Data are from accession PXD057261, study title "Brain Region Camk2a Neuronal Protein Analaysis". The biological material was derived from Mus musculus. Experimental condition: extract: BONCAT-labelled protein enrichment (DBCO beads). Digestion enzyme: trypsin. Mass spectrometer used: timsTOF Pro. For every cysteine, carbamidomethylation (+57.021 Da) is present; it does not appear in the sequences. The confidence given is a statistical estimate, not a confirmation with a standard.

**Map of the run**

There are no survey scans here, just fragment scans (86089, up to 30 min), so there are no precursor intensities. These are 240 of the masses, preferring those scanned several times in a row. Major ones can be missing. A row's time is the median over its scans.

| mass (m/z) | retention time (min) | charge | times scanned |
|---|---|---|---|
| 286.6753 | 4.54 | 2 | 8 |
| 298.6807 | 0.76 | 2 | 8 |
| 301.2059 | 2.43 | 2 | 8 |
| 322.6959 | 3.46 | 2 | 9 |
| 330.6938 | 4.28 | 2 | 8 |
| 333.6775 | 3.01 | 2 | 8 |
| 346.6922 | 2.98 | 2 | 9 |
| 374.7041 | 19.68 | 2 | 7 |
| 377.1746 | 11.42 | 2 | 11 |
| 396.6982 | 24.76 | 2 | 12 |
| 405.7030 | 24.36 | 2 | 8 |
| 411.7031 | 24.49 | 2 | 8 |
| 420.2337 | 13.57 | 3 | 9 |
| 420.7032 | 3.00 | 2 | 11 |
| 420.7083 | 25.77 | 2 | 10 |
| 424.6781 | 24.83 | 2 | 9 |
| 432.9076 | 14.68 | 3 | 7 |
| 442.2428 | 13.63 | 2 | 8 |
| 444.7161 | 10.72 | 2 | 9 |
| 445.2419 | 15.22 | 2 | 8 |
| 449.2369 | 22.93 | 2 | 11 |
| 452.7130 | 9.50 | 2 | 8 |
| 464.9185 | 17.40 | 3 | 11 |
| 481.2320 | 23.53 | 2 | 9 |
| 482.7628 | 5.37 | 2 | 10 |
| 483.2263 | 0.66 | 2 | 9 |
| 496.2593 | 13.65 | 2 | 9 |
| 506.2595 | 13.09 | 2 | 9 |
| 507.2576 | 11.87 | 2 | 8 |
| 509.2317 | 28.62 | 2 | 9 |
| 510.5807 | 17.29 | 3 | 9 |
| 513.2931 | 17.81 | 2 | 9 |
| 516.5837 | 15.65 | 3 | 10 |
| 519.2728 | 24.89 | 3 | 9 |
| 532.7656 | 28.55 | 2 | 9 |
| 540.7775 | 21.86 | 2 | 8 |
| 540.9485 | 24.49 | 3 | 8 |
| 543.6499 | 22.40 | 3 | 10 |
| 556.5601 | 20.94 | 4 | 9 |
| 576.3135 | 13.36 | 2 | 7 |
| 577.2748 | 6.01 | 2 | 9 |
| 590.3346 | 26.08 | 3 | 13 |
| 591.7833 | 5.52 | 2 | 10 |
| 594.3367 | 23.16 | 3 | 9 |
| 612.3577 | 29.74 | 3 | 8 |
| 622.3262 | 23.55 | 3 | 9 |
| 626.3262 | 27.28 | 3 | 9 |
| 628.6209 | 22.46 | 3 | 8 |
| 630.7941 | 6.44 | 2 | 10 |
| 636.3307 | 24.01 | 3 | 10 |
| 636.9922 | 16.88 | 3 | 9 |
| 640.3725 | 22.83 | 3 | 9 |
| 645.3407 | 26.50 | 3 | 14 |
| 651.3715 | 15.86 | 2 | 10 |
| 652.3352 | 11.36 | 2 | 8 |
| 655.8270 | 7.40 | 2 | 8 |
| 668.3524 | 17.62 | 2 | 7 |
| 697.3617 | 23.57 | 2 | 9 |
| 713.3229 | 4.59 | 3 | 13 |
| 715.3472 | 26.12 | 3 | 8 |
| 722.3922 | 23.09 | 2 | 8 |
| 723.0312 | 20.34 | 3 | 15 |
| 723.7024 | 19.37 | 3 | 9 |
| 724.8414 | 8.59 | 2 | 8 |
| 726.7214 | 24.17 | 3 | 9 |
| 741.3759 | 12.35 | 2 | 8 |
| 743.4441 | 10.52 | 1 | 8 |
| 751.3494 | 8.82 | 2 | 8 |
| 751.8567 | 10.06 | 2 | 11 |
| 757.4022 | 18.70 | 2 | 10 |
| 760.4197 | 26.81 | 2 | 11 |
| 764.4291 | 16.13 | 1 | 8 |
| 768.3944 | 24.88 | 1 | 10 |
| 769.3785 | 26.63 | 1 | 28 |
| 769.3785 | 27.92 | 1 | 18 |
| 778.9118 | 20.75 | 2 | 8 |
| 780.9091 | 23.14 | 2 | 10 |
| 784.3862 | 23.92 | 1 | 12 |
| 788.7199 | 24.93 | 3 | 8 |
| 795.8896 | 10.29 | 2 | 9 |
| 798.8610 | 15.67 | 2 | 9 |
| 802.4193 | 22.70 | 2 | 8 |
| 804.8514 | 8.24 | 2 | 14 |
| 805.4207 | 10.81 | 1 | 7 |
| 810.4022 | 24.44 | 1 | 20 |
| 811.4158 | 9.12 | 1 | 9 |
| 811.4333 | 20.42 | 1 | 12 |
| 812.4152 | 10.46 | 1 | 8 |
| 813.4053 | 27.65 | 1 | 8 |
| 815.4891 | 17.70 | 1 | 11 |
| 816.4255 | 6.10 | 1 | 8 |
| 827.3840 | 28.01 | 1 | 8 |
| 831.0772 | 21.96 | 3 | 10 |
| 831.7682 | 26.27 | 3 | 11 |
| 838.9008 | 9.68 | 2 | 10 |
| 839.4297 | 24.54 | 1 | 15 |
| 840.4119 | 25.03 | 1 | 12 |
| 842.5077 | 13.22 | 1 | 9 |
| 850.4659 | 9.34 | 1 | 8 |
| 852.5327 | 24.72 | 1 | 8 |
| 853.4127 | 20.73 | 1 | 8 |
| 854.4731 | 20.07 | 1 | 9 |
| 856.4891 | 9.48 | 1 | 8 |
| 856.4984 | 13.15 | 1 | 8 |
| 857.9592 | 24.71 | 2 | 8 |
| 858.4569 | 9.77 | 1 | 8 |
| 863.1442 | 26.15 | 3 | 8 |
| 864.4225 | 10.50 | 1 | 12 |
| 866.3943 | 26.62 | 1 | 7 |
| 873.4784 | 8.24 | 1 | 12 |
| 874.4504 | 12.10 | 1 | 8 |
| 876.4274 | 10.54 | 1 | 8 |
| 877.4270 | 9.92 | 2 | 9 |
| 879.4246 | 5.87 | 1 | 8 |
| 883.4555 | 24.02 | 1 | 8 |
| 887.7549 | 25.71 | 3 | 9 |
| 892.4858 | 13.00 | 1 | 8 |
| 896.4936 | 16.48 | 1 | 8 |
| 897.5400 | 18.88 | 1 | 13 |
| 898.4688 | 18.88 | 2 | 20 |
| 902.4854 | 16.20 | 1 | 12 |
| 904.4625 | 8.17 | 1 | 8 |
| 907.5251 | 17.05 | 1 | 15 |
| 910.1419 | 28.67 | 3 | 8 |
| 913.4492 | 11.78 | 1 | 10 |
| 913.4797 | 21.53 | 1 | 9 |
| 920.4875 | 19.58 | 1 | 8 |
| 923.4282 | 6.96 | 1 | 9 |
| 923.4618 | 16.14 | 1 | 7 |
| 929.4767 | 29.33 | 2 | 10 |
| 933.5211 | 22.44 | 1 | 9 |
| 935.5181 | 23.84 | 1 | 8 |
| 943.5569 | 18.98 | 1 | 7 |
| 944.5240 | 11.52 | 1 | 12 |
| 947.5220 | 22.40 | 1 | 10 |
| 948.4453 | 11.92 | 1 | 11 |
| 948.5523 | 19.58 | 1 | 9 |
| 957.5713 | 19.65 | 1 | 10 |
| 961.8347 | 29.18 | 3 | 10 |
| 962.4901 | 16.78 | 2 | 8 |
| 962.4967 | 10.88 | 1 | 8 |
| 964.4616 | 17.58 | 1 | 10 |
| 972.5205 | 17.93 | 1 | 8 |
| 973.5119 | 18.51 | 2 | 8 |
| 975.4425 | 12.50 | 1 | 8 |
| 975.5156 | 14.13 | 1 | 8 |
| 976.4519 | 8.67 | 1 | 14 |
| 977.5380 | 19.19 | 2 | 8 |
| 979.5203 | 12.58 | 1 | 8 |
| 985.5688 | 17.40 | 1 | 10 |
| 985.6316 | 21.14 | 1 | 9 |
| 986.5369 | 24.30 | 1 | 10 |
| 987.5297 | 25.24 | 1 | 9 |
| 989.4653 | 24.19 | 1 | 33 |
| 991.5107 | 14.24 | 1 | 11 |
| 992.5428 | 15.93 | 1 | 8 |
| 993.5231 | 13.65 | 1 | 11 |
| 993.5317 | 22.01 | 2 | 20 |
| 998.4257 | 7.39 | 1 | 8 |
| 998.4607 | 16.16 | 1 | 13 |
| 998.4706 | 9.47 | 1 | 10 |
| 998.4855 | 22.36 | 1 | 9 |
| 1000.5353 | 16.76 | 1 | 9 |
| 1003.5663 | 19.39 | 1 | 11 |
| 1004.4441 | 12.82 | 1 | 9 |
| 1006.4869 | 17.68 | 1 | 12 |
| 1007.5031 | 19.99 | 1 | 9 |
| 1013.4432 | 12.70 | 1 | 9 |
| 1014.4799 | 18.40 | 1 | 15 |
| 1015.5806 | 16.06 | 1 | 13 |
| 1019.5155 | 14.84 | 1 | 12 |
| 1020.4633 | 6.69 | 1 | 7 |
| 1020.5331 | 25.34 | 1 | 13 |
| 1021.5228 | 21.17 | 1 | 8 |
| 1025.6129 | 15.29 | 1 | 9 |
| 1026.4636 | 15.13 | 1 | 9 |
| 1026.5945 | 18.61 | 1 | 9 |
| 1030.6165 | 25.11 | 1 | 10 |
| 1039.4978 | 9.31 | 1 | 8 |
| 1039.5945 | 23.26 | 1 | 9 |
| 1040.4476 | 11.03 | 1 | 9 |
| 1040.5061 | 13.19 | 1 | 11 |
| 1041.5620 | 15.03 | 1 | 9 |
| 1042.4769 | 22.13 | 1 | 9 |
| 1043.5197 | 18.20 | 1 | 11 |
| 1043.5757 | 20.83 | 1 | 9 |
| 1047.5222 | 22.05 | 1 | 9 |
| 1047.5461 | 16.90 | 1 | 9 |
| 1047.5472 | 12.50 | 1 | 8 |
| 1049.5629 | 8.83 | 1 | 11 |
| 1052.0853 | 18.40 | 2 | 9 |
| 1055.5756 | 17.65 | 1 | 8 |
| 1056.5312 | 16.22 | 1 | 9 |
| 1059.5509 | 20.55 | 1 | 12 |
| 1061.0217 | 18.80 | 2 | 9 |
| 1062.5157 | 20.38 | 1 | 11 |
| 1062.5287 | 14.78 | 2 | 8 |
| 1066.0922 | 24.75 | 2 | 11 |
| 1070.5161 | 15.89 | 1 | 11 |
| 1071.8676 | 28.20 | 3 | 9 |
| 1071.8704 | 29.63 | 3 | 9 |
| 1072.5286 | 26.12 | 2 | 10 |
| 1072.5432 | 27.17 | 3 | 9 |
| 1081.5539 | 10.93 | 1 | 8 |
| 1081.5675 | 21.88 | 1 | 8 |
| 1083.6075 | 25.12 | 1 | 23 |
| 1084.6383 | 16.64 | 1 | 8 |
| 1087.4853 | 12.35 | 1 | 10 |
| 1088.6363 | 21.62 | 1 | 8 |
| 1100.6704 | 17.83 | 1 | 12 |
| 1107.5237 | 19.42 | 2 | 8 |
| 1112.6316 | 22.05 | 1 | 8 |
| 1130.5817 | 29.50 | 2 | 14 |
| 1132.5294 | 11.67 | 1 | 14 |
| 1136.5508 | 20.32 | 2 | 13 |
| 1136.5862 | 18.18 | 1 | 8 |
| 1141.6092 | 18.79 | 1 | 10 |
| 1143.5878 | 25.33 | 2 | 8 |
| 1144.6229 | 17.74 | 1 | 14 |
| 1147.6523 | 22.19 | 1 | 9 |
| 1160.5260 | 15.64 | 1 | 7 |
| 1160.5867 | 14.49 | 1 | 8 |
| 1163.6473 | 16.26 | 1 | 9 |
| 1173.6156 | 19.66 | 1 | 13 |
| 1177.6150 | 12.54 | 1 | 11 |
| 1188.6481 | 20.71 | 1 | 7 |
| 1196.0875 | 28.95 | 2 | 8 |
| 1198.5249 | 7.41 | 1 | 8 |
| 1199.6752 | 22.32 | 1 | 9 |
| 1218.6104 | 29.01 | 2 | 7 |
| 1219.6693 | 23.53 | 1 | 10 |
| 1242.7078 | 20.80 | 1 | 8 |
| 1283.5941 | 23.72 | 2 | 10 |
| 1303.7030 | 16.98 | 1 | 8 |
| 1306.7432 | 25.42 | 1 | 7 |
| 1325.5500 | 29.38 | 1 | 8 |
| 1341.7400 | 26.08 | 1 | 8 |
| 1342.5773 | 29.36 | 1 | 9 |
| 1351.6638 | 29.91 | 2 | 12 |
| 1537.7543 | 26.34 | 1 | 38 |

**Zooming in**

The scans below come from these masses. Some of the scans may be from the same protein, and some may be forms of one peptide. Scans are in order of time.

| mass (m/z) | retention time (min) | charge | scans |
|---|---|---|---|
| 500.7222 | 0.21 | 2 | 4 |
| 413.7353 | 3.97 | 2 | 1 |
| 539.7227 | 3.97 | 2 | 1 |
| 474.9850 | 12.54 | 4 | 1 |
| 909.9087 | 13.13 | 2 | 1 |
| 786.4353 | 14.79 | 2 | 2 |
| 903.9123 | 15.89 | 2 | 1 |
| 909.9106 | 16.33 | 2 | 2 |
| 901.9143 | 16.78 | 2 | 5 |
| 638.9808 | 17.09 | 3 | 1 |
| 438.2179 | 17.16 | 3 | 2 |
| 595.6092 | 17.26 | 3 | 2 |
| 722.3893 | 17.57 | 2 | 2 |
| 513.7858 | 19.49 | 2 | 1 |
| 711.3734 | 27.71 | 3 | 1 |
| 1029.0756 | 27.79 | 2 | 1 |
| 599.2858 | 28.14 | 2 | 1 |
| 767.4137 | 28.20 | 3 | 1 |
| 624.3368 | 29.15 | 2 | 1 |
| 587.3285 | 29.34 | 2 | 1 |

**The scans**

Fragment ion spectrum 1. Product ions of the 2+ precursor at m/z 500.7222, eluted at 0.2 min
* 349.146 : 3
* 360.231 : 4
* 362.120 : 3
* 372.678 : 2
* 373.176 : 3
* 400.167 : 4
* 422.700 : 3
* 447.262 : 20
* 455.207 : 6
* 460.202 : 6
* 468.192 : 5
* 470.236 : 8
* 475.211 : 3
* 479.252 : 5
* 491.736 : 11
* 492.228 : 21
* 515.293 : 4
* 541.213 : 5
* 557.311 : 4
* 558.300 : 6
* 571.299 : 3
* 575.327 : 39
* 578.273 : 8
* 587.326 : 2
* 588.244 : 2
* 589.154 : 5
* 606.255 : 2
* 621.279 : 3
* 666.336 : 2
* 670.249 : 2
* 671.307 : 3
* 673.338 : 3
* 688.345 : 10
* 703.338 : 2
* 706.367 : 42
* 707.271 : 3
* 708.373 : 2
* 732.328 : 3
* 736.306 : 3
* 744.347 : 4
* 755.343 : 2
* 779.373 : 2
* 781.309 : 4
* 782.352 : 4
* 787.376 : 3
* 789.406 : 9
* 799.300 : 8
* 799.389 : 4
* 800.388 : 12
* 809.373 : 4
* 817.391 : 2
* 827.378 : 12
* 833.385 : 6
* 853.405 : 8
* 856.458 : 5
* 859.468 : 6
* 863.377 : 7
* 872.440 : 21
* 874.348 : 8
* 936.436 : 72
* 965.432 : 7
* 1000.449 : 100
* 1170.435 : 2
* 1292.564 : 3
Explained peaks:
| m/z | ion |
|---|---|
| 360.231 | y3 |
| 362.120 | b3-CH4SO |
| 447.262 | y4 |
| 557.311 | y5-H2O |
| 558.300 | y5-NH3 |
| 575.327 | y5 |
| 688.345 | y6-H2O |
| 706.367 | y6 |
| 789.406 | y7-CH4SO |
| 853.405 | y7 |
Top candidate: M(ox)M(ox)MQSGRK
ID confidence: confident, 99%
Next best: none in contention
From: ADP/ATP translocase 1 (Slc25a4, P48962) (or a close relative)

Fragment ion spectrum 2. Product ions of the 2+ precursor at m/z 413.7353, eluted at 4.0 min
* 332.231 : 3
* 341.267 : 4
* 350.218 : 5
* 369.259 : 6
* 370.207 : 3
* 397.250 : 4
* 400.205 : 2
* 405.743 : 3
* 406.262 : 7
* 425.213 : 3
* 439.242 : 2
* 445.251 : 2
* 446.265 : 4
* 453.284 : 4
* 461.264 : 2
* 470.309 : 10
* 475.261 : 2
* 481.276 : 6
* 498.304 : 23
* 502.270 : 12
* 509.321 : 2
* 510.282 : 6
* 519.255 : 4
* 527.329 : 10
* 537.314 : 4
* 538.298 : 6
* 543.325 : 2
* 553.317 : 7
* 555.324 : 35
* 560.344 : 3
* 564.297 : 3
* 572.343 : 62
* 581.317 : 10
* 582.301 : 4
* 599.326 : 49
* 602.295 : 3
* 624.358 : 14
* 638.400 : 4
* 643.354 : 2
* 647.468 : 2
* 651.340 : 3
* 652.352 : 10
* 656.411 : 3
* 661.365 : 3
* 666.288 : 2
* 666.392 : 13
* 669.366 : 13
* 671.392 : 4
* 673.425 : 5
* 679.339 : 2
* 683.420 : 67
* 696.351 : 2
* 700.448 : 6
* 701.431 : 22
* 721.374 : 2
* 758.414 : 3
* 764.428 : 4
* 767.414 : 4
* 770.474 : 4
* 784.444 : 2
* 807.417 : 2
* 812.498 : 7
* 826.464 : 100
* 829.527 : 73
Explained peaks:
| m/z | ion |
|---|---|
| 439.242 | b5 |
| 445.251 | y5 |
| 502.270 | y6 |
| 510.282 | b6 |
| 553.317 | a7 |
| 581.317 | b7 |
| 582.301 | y7-NH3 |
| 599.326 | y7 |
| 624.358 | a8 |
| 652.352 | b8 |
| 826.464 | precursor |
Top candidate: ARPGGAAAR
ID confidence: probable, 90%
Next best: none in contention
From: DDHD domain containing 1 (Ddhd1, F8WIJ5)

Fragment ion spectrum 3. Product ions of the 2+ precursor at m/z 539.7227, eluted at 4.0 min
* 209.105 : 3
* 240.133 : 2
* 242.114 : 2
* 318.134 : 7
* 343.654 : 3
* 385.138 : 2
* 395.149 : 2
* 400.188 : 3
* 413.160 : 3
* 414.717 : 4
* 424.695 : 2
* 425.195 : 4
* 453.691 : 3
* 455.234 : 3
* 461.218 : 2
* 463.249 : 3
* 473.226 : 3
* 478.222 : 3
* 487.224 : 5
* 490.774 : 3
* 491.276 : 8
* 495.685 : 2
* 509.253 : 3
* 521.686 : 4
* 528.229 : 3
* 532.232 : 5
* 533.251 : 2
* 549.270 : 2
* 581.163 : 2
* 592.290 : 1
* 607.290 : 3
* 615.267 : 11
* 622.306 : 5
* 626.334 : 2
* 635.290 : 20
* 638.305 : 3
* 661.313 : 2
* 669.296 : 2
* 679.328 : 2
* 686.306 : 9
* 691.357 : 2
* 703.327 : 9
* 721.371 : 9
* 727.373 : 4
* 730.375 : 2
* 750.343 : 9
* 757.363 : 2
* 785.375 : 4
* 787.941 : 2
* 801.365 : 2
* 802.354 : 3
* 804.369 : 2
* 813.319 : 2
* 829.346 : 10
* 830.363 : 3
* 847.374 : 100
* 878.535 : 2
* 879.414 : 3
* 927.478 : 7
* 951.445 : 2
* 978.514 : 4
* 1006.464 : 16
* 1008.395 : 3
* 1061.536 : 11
Explained peaks:
| m/z | ion |
|---|---|
| 385.138 | PDGD internal |
| 463.249 | y3 |
| 495.685 | y8-NH3^2 |
| 635.290 | y5 |
| 829.346 | y7-H2O |
| 847.374 | y7 |
Top candidate: ACPDGDKCR
ID confidence: likely, 70%
Next best: none in contention
From: Zinc finger CCCH type containing 7B (Zc3h7b, F8VPP8), if the peptide is right

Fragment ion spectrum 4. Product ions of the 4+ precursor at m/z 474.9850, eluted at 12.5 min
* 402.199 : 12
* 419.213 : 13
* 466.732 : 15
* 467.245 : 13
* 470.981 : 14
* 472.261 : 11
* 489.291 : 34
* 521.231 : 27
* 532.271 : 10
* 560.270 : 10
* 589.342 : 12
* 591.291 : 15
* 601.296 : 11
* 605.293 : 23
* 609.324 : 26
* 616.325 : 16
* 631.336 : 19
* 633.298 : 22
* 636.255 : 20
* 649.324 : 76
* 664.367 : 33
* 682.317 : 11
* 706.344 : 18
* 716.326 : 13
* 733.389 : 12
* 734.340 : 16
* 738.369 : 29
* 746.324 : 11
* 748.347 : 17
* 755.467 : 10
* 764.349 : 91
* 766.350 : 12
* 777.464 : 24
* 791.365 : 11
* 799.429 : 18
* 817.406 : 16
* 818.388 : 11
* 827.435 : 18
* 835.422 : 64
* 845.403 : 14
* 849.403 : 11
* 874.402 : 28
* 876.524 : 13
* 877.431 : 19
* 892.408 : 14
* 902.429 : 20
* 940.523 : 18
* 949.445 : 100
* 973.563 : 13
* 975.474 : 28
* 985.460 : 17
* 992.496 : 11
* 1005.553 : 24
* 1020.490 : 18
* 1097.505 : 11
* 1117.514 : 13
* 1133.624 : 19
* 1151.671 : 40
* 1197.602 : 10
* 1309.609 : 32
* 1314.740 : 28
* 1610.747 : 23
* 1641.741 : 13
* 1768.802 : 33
Explained peaks:
| m/z | ion |
|---|---|
| 472.261 | y3-NH3 |
| 489.291 | y3 |
| 560.270 | y9-NH3^2 |
| 649.324 | y4 |
| 764.349 | y5 |
| 877.431 | y6 |
| 1020.490 | b10 |
| 1768.802 | y15 |
Top candidate: KGAD(-h2o)IMYTGTLDCWRK
ID confidence: unlikely, 15%
Next best: KGADIMYTGT(-h2o)LDCWRK, unlikely, 10%; KGADIMYT(-h2o)GTLDCWRK, unlikely, 10%
Localization is not certain.
From: ADP/ATP translocase 1 (Slc25a4, P48962), if the peptide is right

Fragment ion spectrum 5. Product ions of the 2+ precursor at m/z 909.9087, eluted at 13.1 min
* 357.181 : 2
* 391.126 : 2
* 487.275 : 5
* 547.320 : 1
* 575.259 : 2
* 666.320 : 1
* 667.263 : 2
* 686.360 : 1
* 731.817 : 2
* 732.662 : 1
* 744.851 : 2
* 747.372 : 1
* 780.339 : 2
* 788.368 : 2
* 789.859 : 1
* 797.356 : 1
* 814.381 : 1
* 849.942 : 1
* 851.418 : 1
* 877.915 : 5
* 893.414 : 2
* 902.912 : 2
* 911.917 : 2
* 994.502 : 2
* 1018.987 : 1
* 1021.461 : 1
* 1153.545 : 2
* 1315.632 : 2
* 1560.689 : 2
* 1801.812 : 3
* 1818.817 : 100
Explained peaks:
| m/z | ion |
|---|---|
| 357.181 | b4 |
| 487.275 | y3-H2O |
| 667.263 | b6 |
| 731.817 | y11^2 |
| 780.339 | y5 |
| 788.368 | y12^2 |
| 893.414 | y6 |
| 1021.461 | b10-H2O |
| 1315.632 | y10 |
Top candidate: GADIM(ox)YTGTLDCW(ox)RK
ID confidence: unlikely, 35%
Next best: none in contention
From: ADP/ATP translocase 1 (Slc25a4, P48962), if the peptide is right

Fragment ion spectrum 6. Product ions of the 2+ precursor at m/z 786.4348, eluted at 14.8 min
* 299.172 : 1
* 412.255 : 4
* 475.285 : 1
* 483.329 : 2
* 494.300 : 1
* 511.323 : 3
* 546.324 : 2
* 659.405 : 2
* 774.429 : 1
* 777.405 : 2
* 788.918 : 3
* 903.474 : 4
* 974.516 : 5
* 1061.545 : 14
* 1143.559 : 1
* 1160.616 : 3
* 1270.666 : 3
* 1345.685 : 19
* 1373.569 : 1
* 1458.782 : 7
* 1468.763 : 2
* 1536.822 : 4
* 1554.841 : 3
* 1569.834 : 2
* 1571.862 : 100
Explained peaks:
| m/z | ion |
|---|---|
| 299.172 | LGQ internal |
| 412.255 | b4 |
| 475.285 | y4 |
| 483.329 | a5 |
| 494.300 | b5-NH3 |
| 511.323 | b5 |
| 546.324 | y5 |
| 659.405 | y6 |
| 774.429 | y7 |
| 903.474 | y8 |
| 974.516 | y9 |
| 1061.545 | y10 |
| 1160.616 | y11 |
| 1270.666 | y12-H2O |
| 1345.685 | y13 |
| 1458.782 | y14 |
| 1571.862 | precursor |
Top candidate: LLGQVSAEDLAAEKK
ID confidence: confident, 99%
Next best: none in contention
From: Biliverdin reductase A (Blvra, Q9CY64)

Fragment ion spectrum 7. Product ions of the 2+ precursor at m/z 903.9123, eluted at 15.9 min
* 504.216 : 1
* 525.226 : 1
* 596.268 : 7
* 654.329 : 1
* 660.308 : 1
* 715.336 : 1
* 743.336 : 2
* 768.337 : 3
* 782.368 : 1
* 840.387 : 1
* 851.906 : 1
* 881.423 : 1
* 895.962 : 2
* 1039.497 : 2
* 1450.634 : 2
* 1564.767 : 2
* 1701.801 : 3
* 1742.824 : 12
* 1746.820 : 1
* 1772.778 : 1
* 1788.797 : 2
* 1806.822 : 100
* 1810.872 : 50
Explained peaks:
| m/z | ion |
|---|---|
| 504.216 | b5 |
| 768.337 | b7 |
| 782.368 | y12^2 |
| 881.423 | y6 |
| 1039.497 | b10 |
| 1450.634 | y11 |
| 1806.822 | precursor |
Top candidate: GADIM(ox)YTGTLDCW(kyn)RK
ID confidence: unlikely, 35%
Next best: none in contention
From: ADP/ATP translocase 1 (Slc25a4, P48962), if the peptide is right

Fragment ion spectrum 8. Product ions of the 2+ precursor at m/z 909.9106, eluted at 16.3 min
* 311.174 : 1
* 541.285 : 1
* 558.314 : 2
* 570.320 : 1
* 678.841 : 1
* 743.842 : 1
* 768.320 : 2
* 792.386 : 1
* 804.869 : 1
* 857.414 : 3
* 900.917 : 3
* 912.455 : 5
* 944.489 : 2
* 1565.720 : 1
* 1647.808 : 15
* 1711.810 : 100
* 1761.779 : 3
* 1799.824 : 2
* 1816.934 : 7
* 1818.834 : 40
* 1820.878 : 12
Explained peaks: -
Top candidate: no reliable match

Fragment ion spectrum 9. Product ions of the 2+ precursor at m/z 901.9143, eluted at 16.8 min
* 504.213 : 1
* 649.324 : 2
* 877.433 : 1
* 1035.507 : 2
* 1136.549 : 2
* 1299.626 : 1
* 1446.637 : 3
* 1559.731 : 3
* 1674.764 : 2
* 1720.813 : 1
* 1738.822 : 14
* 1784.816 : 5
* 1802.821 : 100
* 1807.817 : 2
Explained peaks:
| m/z | ion |
|---|---|
| 504.213 | b5 |
| 649.324 | y4 |
| 877.433 | y6 |
| 1035.507 | y8 |
| 1136.549 | y9 |
| 1299.626 | y10 |
| 1446.637 | y11 |
| 1559.731 | y12 |
| 1674.764 | y13 |
| 1802.821 | precursor |
Top candidate: GADIM(ox)YTGTLDCWRK
ID confidence: probable, 90%
Next best: none in contention
From: ADP/ATP translocase 1 (Slc25a4, P48962)

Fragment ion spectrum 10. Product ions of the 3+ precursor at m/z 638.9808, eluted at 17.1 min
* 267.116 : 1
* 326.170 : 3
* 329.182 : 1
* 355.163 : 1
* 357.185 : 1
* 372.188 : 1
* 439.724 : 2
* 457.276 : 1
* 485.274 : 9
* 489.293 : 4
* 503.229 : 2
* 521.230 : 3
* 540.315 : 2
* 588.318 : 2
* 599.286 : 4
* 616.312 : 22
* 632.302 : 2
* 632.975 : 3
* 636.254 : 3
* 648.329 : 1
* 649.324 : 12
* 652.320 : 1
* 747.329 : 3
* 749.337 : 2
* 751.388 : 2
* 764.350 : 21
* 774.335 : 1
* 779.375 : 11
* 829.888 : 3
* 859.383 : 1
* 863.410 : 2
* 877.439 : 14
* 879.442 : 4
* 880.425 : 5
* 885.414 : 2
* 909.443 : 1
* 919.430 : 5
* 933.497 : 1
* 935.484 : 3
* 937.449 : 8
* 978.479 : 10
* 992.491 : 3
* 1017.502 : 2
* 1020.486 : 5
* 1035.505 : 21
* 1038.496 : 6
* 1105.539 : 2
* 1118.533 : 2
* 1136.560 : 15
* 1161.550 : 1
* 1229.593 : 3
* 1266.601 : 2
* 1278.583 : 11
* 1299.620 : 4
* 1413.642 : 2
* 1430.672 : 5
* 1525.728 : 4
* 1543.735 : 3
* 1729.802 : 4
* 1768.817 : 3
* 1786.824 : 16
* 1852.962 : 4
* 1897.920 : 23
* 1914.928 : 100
Compared with scan 9, this peptide measures about 112.11 Da heavier. Recurring here: scan 9's y4, y6, y8, y9 and y10. Shifted by that mass: scan 9's b5 to 616.312 (b6 here).
Explained peaks:
| m/z | ion |
|---|---|
| 355.163 | b4-NH3 |
| 372.188 | b4 |
| 457.276 | a5 |
| 485.274 | b5 |
| 489.293 | y3 |
| 588.318 | a6 |
| 599.286 | b6-NH3 |
| 616.312 | b6 |
| 632.302 | y4-NH3 |
| 632.975 | precursor-H2O^3 |
| 649.324 | y4 |
| 747.329 | y5-NH3 |
| 764.350 | y5 |
| 779.375 | b7 |
| 829.888 | y13^2 |
| 877.439 | y6 |
| 880.425 | b8 |
| 885.414 | y15-NH3^2 |
| 919.430 | b9-H2O |
| 937.449 | b9 |
| 978.479 | y7 |
| 1017.502 | y8-H2O |
| 1020.486 | b10-H2O |
| 1035.505 | y8 |
| 1038.496 | b10 |
| 1118.533 | y9-H2O |
| 1136.560 | y9 |
| 1266.601 | b12 |
| 1299.620 | y10 |
| 1413.642 | y11-NH3 |
| 1430.672 | y11 |
| 1525.728 | y12-H2O |
| 1543.735 | y12 |
| 1729.802 | y14 |
| 1768.817 | b15 |
| 1786.824 | y15 |
| 1914.928 | precursor |
Top candidate: KGADIMYTGTLDCWRK
ID confidence: confident, 99%
Next best: none in contention
From: ADP/ATP translocase 1 (Slc25a4, P48962)

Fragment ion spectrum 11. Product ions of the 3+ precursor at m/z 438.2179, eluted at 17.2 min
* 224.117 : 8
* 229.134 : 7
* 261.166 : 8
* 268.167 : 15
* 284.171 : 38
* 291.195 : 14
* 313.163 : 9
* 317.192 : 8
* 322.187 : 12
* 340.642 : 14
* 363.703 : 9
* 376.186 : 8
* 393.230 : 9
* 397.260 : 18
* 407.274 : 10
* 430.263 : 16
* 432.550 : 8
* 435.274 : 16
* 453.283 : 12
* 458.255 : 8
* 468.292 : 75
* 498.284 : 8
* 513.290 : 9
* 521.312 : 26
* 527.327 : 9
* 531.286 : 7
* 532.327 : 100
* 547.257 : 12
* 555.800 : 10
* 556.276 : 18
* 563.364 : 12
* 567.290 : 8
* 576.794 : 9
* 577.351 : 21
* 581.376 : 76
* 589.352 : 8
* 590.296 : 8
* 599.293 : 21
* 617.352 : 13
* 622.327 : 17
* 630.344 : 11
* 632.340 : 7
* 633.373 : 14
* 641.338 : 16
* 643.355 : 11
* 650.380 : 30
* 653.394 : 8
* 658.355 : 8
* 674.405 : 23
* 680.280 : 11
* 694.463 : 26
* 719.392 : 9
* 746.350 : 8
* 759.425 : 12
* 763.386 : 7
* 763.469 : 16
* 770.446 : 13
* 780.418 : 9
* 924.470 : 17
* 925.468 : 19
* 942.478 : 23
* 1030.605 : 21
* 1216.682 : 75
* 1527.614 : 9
Explained peaks:
| m/z | ion |
|---|---|
| 317.192 | y5^2 |
| 532.327 | y4 |
| 633.373 | y5 |
| 680.280 | b7 |
Top candidate: GSPM(ox)AYGTLFPR
ID confidence: possible, 60%
Next best: none in contention
From: Ameloblastin (Ambn, O55189), if the peptide is right

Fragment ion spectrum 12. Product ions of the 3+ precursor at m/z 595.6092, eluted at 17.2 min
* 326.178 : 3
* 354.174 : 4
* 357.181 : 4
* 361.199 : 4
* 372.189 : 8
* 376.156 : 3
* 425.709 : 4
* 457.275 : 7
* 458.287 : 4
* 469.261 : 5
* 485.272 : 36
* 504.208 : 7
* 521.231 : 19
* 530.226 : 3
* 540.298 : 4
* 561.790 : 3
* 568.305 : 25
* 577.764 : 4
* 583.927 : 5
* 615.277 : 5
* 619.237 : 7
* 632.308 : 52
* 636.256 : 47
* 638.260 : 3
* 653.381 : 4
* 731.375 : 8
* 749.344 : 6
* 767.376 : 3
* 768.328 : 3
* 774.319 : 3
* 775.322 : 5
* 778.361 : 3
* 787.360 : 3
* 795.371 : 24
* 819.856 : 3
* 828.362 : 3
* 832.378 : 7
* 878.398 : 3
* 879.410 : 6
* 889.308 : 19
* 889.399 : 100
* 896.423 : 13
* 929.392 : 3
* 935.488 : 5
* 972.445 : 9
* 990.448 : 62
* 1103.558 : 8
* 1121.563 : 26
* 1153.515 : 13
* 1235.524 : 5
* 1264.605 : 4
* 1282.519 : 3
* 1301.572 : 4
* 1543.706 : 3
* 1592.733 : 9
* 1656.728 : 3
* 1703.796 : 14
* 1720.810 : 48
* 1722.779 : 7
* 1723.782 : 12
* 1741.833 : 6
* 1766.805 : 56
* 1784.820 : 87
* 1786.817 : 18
Relative to scan 10, this peptide measures about 130.11 Da lighter. Shared peaks include that scan's b4 and b5. Shifted by that mass: that scan's y15 to 1656.728 (y14 here).
Explained peaks:
| m/z | ion |
|---|---|
| 354.174 | b4-H2O |
| 361.199 | y2 |
| 372.189 | b4 |
| 376.156 | DIM(ox) internal |
| 457.275 | a5 |
| 485.272 | b5 |
| 504.208 | y3-NH3 |
| 521.231 | y3 |
| 615.277 | b6-NH3 |
| 619.237 | y4-NH3 |
| 632.308 | b6 |
| 636.256 | y4 |
| 731.375 | b7-CH4SO |
| 749.344 | y5 |
| 767.376 | a7 |
| 795.371 | b7 |
| 819.856 | y14-H2O^2 |
| 832.378 | y6 |
| 889.399 | y7 |
| 896.423 | b8 |
| 972.445 | y8-H2O |
| 990.448 | y8 |
| 1153.515 | y9 |
| 1656.728 | y14 |
| 1784.820 | precursor |
Top candidate: KGADIM(ox)YTGT(-h2o)LDCWR
ID confidence: probable, 90%
Next best: none in contention
From: ADP/ATP translocase 1 (Slc25a4, P48962)

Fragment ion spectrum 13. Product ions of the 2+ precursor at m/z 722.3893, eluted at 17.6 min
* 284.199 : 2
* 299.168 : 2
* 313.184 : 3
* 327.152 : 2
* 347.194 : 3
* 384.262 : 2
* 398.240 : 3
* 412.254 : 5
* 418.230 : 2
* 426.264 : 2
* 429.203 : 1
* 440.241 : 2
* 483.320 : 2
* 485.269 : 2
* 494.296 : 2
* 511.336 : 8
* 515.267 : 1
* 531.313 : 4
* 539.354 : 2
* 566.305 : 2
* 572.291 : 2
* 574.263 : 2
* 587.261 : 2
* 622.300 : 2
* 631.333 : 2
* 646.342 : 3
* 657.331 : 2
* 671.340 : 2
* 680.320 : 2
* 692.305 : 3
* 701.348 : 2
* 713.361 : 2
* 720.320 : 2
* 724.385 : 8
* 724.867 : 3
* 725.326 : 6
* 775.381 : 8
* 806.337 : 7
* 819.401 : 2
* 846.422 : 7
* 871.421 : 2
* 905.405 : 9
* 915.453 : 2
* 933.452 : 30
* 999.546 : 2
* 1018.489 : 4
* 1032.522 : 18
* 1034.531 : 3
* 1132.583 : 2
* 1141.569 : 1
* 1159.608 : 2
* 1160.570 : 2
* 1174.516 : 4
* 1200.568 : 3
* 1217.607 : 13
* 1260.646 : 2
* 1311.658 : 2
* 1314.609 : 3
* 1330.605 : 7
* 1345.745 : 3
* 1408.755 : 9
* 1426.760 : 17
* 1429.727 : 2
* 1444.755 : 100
Compared with scan 6, the neutral mass is about 128.09 Da lighter. Recurring here: that scan's b4. Moved by the same mass: scan 6's y4 to 347.194 (y3 here), y5 to 418.230 (y4 here), y6 to 531.313 (y5 here), y7 to 646.342 (y6 here), y8 to 775.381 (y7 here).
Explained peaks:
| m/z | ion |
|---|---|
| 284.199 | b3 |
| 347.194 | y3 |
| 384.262 | a4 |
| 398.240 | LGQV internal |
| 412.254 | b4 |
| 418.230 | y4 |
| 494.296 | b5-NH3 |
| 531.313 | y5 |
| 572.291 | y11-NH3^2 |
| 646.342 | y6 |
| 657.331 | y13-NH3^2 |
| 775.381 | y7 |
| 846.422 | y8 |
| 915.453 | y9-H2O |
| 933.452 | y9 |
| 1032.522 | y10 |
| 1160.570 | y11 |
| 1200.568 | y12-NH3 |
| 1217.607 | y12 |
Top candidate: LLGQVSAEDLAAEK
ID confidence: confident, 99%
Next best: none in contention
From: Biliverdin reductase A (Blvra, Q9CY64)

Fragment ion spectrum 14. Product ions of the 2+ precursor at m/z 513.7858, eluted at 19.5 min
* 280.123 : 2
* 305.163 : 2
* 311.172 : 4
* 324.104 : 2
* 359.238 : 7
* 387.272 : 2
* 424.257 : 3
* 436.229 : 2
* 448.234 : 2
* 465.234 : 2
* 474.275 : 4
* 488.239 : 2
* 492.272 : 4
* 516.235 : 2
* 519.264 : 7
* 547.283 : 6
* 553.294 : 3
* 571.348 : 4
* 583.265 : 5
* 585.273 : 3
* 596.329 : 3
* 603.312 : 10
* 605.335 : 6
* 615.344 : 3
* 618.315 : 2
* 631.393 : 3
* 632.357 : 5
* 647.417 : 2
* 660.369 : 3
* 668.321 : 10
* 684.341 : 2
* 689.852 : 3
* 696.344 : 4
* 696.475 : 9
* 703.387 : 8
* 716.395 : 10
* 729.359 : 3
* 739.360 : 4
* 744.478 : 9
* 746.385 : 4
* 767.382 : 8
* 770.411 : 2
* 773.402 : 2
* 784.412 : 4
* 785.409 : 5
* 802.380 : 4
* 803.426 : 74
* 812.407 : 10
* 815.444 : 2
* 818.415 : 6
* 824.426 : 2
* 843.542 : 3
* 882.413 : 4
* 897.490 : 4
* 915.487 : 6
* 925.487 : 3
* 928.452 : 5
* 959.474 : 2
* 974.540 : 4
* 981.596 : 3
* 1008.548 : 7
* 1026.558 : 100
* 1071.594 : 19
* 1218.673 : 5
Explained peaks: -
Top candidate: no reliable match

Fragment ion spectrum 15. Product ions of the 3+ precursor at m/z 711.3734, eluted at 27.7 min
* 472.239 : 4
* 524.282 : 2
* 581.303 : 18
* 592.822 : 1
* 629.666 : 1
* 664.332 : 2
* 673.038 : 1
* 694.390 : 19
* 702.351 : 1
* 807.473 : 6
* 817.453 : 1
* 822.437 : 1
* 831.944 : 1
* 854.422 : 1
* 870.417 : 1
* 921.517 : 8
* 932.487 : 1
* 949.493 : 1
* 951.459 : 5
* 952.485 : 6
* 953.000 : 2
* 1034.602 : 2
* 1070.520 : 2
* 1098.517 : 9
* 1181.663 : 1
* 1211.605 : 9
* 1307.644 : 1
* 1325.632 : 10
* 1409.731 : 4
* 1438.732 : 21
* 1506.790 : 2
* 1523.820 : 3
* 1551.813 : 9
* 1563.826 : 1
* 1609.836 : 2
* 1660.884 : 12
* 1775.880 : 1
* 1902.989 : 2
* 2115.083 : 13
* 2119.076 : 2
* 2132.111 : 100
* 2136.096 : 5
Explained peaks:
| m/z | ion |
|---|---|
| 472.239 | b4 |
| 524.282 | y4 |
| 581.303 | y5 |
| 694.390 | y6 |
| 807.473 | y7 |
| 822.437 | y15-NH3^2 |
| 921.517 | y8 |
| 951.459 | b9 |
| 1034.602 | y9 |
| 1070.520 | a10 |
| 1098.517 | b10 |
| 1181.663 | y10 |
| 1211.605 | b11 |
| 1307.644 | b12-H2O |
| 1325.632 | b12 |
| 1409.731 | y13-NH3 |
| 1438.732 | b13 |
| 1523.820 | a14 |
| 1551.813 | b14 |
| 1563.826 | y14 |
| 1660.884 | y15 |
| 1775.880 | y16 |
| 2132.111 | precursor |
Top candidate: DLKDPHSSAFLNLIGYVSR
ID confidence: confident, 99%
Next best: none in contention
From: Biliverdin reductase A (Blvra, Q9CY64)

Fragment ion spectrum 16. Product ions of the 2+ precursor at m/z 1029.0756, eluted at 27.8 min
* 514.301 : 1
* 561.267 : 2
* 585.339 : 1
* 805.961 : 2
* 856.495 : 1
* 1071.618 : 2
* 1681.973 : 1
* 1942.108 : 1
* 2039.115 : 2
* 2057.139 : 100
Explained peaks:
| m/z | ion |
|---|---|
| 514.301 | y4 |
| 561.267 | b6 |
| 585.339 | y5 |
| 805.961 | y17^2 |
| 856.495 | y8 |
| 1071.618 | y10 |
| 1681.973 | y18 |
| 1942.108 | y20 |
| 2057.139 | precursor |
Top candidate: DFLAGGIAAAVSKTAVAPIER
ID confidence: possible, 45%
Next best: DFLAGGVAAAISKTAVAPIER, possible, 45%
The evidence is split between these peptides.
From: ADP/ATP translocase 1 (Slc25a4, P48962), if the peptide is right

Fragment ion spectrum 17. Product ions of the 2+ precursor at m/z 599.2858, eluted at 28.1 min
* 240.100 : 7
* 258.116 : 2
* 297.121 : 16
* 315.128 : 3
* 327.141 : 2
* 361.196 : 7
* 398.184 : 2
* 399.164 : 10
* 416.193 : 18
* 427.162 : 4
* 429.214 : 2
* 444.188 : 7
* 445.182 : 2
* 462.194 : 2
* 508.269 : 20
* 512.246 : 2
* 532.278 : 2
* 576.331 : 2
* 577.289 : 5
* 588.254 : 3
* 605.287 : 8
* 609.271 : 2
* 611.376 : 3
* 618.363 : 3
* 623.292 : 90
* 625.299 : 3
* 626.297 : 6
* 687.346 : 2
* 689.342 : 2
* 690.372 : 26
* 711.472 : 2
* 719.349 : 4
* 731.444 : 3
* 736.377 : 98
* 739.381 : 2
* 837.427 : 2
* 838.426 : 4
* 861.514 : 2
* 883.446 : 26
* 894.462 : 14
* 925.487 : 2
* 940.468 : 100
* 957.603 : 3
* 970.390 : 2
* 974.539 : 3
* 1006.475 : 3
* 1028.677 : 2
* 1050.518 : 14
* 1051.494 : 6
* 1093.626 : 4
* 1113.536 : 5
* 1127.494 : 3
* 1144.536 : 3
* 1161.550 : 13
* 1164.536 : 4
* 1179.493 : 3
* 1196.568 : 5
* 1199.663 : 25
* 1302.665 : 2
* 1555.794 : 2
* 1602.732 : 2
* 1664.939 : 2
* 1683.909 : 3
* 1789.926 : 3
Explained peaks:
| m/z | ion |
|---|---|
| 240.100 | b2-H2O |
| 297.121 | b3-H2O |
| 315.128 | b3 |
| 361.196 | y2 |
| 444.188 | b4-H2O |
| 462.194 | b4 |
| 508.269 | y3 |
| 605.287 | y4-H2O |
| 623.292 | y4 |
| 719.349 | y5-NH3 |
| 736.377 | y5 |
| 883.446 | y6 |
| 940.468 | y7 |
| 1050.518 | y8-H2O |
| 1051.494 | y8-NH3 |
Top candidate: EQGFLS(fo)FWR
ID confidence: probable, 90%
Next best: none in contention
From: ADP/ATP translocase 1 (Slc25a4, P48962)

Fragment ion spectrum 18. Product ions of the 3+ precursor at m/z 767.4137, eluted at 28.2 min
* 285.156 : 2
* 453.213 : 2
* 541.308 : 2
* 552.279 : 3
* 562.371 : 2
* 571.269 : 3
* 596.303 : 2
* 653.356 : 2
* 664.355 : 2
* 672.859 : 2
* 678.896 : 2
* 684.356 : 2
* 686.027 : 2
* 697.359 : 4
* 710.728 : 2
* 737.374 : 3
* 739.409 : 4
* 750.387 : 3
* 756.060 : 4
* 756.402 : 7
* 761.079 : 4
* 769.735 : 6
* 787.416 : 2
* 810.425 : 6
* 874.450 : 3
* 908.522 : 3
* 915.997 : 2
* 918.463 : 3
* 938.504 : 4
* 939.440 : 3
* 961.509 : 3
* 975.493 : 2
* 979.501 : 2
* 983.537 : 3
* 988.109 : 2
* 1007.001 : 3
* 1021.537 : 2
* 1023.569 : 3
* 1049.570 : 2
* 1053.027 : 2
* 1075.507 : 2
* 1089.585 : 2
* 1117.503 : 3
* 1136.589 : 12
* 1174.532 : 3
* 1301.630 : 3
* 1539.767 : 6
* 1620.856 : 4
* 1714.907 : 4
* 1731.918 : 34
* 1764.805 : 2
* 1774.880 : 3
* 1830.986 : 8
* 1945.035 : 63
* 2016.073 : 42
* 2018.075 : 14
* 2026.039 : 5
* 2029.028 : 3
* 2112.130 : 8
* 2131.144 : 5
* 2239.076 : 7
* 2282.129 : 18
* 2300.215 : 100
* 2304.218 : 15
Explained peaks: -
Top candidate: not identified

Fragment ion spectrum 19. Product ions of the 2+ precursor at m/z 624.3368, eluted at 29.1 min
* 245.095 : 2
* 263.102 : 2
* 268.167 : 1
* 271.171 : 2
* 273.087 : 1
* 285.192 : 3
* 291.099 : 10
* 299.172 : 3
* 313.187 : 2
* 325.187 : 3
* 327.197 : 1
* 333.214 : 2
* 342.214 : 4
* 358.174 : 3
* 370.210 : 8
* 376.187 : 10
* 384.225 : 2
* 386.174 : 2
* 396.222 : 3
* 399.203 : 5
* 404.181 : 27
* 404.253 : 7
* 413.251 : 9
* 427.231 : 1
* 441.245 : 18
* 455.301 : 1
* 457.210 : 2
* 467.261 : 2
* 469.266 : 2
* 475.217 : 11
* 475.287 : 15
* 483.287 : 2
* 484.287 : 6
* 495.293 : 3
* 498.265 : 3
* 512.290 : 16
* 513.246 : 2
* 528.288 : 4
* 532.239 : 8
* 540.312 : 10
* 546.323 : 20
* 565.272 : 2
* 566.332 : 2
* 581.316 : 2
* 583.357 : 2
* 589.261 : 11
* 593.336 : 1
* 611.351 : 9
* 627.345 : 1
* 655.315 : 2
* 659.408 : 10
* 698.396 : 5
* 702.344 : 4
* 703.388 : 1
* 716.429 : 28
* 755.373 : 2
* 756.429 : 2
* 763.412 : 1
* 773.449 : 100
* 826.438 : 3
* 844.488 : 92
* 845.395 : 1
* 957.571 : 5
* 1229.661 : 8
Explained peaks:
| m/z | ion |
|---|---|
| 263.102 | a2 |
| 273.087 | b2-H2O |
| 291.099 | b2 |
| 299.172 | LAGG internal |
| 313.187 | GIAA internal |
| 333.214 | y3 |
| 376.187 | a3 |
| 386.174 | b3-H2O |
| 404.181 | b3 |
| 404.253 | y4 |
| 457.210 | b4-H2O |
| 475.217 | b4 |
| 475.287 | y5 |
| 532.239 | b5 |
| 546.323 | y6 |
| 589.261 | b6 |
| 659.408 | y7 |
| 702.344 | b7 |
| 716.429 | y8 |
| 755.373 | b8-H2O |
| 756.429 | y9-NH3 |
| 773.449 | y9 |
| 844.488 | y10 |
| 957.571 | y11 |
Top candidate: (fo)-DFLAGGIAAAVSK
ID confidence: likely, 80%
Next best: none in contention
From: ADP/ATP translocase 1 (Slc25a4, P48962), if the peptide is right

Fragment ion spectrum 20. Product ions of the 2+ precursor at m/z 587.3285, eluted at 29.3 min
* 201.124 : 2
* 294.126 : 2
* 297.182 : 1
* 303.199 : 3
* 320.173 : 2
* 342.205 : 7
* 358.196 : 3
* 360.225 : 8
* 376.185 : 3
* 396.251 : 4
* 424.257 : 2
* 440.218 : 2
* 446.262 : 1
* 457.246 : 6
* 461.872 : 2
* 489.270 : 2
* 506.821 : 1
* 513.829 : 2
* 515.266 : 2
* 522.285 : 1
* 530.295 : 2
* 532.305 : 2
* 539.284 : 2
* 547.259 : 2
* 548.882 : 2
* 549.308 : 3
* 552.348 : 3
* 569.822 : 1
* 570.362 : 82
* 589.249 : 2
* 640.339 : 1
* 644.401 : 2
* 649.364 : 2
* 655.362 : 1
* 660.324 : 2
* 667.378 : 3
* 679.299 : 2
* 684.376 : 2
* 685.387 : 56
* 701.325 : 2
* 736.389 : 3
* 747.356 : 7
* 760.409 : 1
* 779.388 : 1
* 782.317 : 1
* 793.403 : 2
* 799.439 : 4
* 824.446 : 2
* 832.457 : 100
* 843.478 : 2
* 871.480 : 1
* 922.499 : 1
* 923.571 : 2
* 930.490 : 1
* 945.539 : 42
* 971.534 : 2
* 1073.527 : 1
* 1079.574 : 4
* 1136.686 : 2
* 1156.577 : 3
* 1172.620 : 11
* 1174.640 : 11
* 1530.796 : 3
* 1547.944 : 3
Explained peaks:
| m/z | ion |
|---|---|
| 201.124 | a2 |
| 303.199 | y3 |
| 342.205 | b3 |
| 360.225 | y4 |
| 376.185 | LFD internal |
| 424.257 | PLGGV internal |
| 489.270 | b4 |
| 570.362 | y6 |
| 667.378 | y7-H2O |
| 685.387 | y7 |
| 832.457 | y8 |
| 945.539 | y9 |
Top candidate: DLLFDPLGGVK
ID confidence: confident, 99%
Next best: none in contention
From: Zinc finger CCCH type containing 7B (Zc3h7b, F8VPP8)

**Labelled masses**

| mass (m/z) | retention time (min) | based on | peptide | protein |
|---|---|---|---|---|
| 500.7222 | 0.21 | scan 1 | M(ox)M(ox)MQSGRK | Slc25a4 (or a close relative) |
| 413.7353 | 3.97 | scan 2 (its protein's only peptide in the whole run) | ARPGGAAAR | Ddhd1 (rests on one peptide) |
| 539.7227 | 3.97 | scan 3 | ACPDGDKCR (uncertain) | Zc3h7b, if the peptide is right |
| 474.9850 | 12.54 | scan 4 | KGAD(-h2o)IMYTGTLDCWRK (only a guess) | Slc25a4, if the peptide is right |
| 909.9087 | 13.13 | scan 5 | GADIM(ox)YTGTLDCW(ox)RK (only a guess) | Slc25a4, if the peptide is right |
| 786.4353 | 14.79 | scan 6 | LLGQVSAEDLAAEKK | Blvra |
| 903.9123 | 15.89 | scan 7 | GADIM(ox)YTGTLDCW(kyn)RK (only a guess) | Slc25a4, if the peptide is right |
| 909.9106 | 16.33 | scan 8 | unknown | - |
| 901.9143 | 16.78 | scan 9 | GADIM(ox)YTGTLDCWRK | Slc25a4 |
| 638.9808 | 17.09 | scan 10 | KGADIMYTGTLDCWRK | Slc25a4 |
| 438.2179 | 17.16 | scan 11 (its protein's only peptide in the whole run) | GSPM(ox)AYGTLFPR (uncertain) | Ambn, if the peptide is right (rests on one peptide) |
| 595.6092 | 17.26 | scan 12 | KGADIM(ox)YTGT(-h2o)LDCWR | Slc25a4 |
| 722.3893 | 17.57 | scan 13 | LLGQVSAEDLAAEK | Blvra |
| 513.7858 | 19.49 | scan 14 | unknown | - |
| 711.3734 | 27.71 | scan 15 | DLKDPHSSAFLNLIGYVSR | Blvra |
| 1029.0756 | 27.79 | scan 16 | DFLAGGIAAAVSKTAVAPIER (only a guess) | Slc25a4, if the peptide is right |
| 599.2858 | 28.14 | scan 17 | EQGFLS(fo)FWR | Slc25a4 |
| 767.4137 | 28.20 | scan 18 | unknown | - |
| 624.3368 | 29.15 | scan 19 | (fo)-DFLAGGIAAAVSK (uncertain) | Slc25a4, if the peptide is right |
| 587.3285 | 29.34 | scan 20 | DLLFDPLGGVK | Zc3h7b |

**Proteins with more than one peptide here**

- Scans 1, 9, 10, 12 and 17: 5 peptides of ADP/ATP translocase 1 (Slc25a4, P48962). These scans cover residues 64-72 and 238-260 of its 298 residues. 1 of the peptides could also come from a close relative. Scans 4, 5, 7, 16 and 19 may belong here too.
- Scans 6, 13 and 15: 3 peptides of Biliverdin reductase A (Blvra, Q9CY64). These scans cover residues 26-44 and 261-275 of its 295 residues.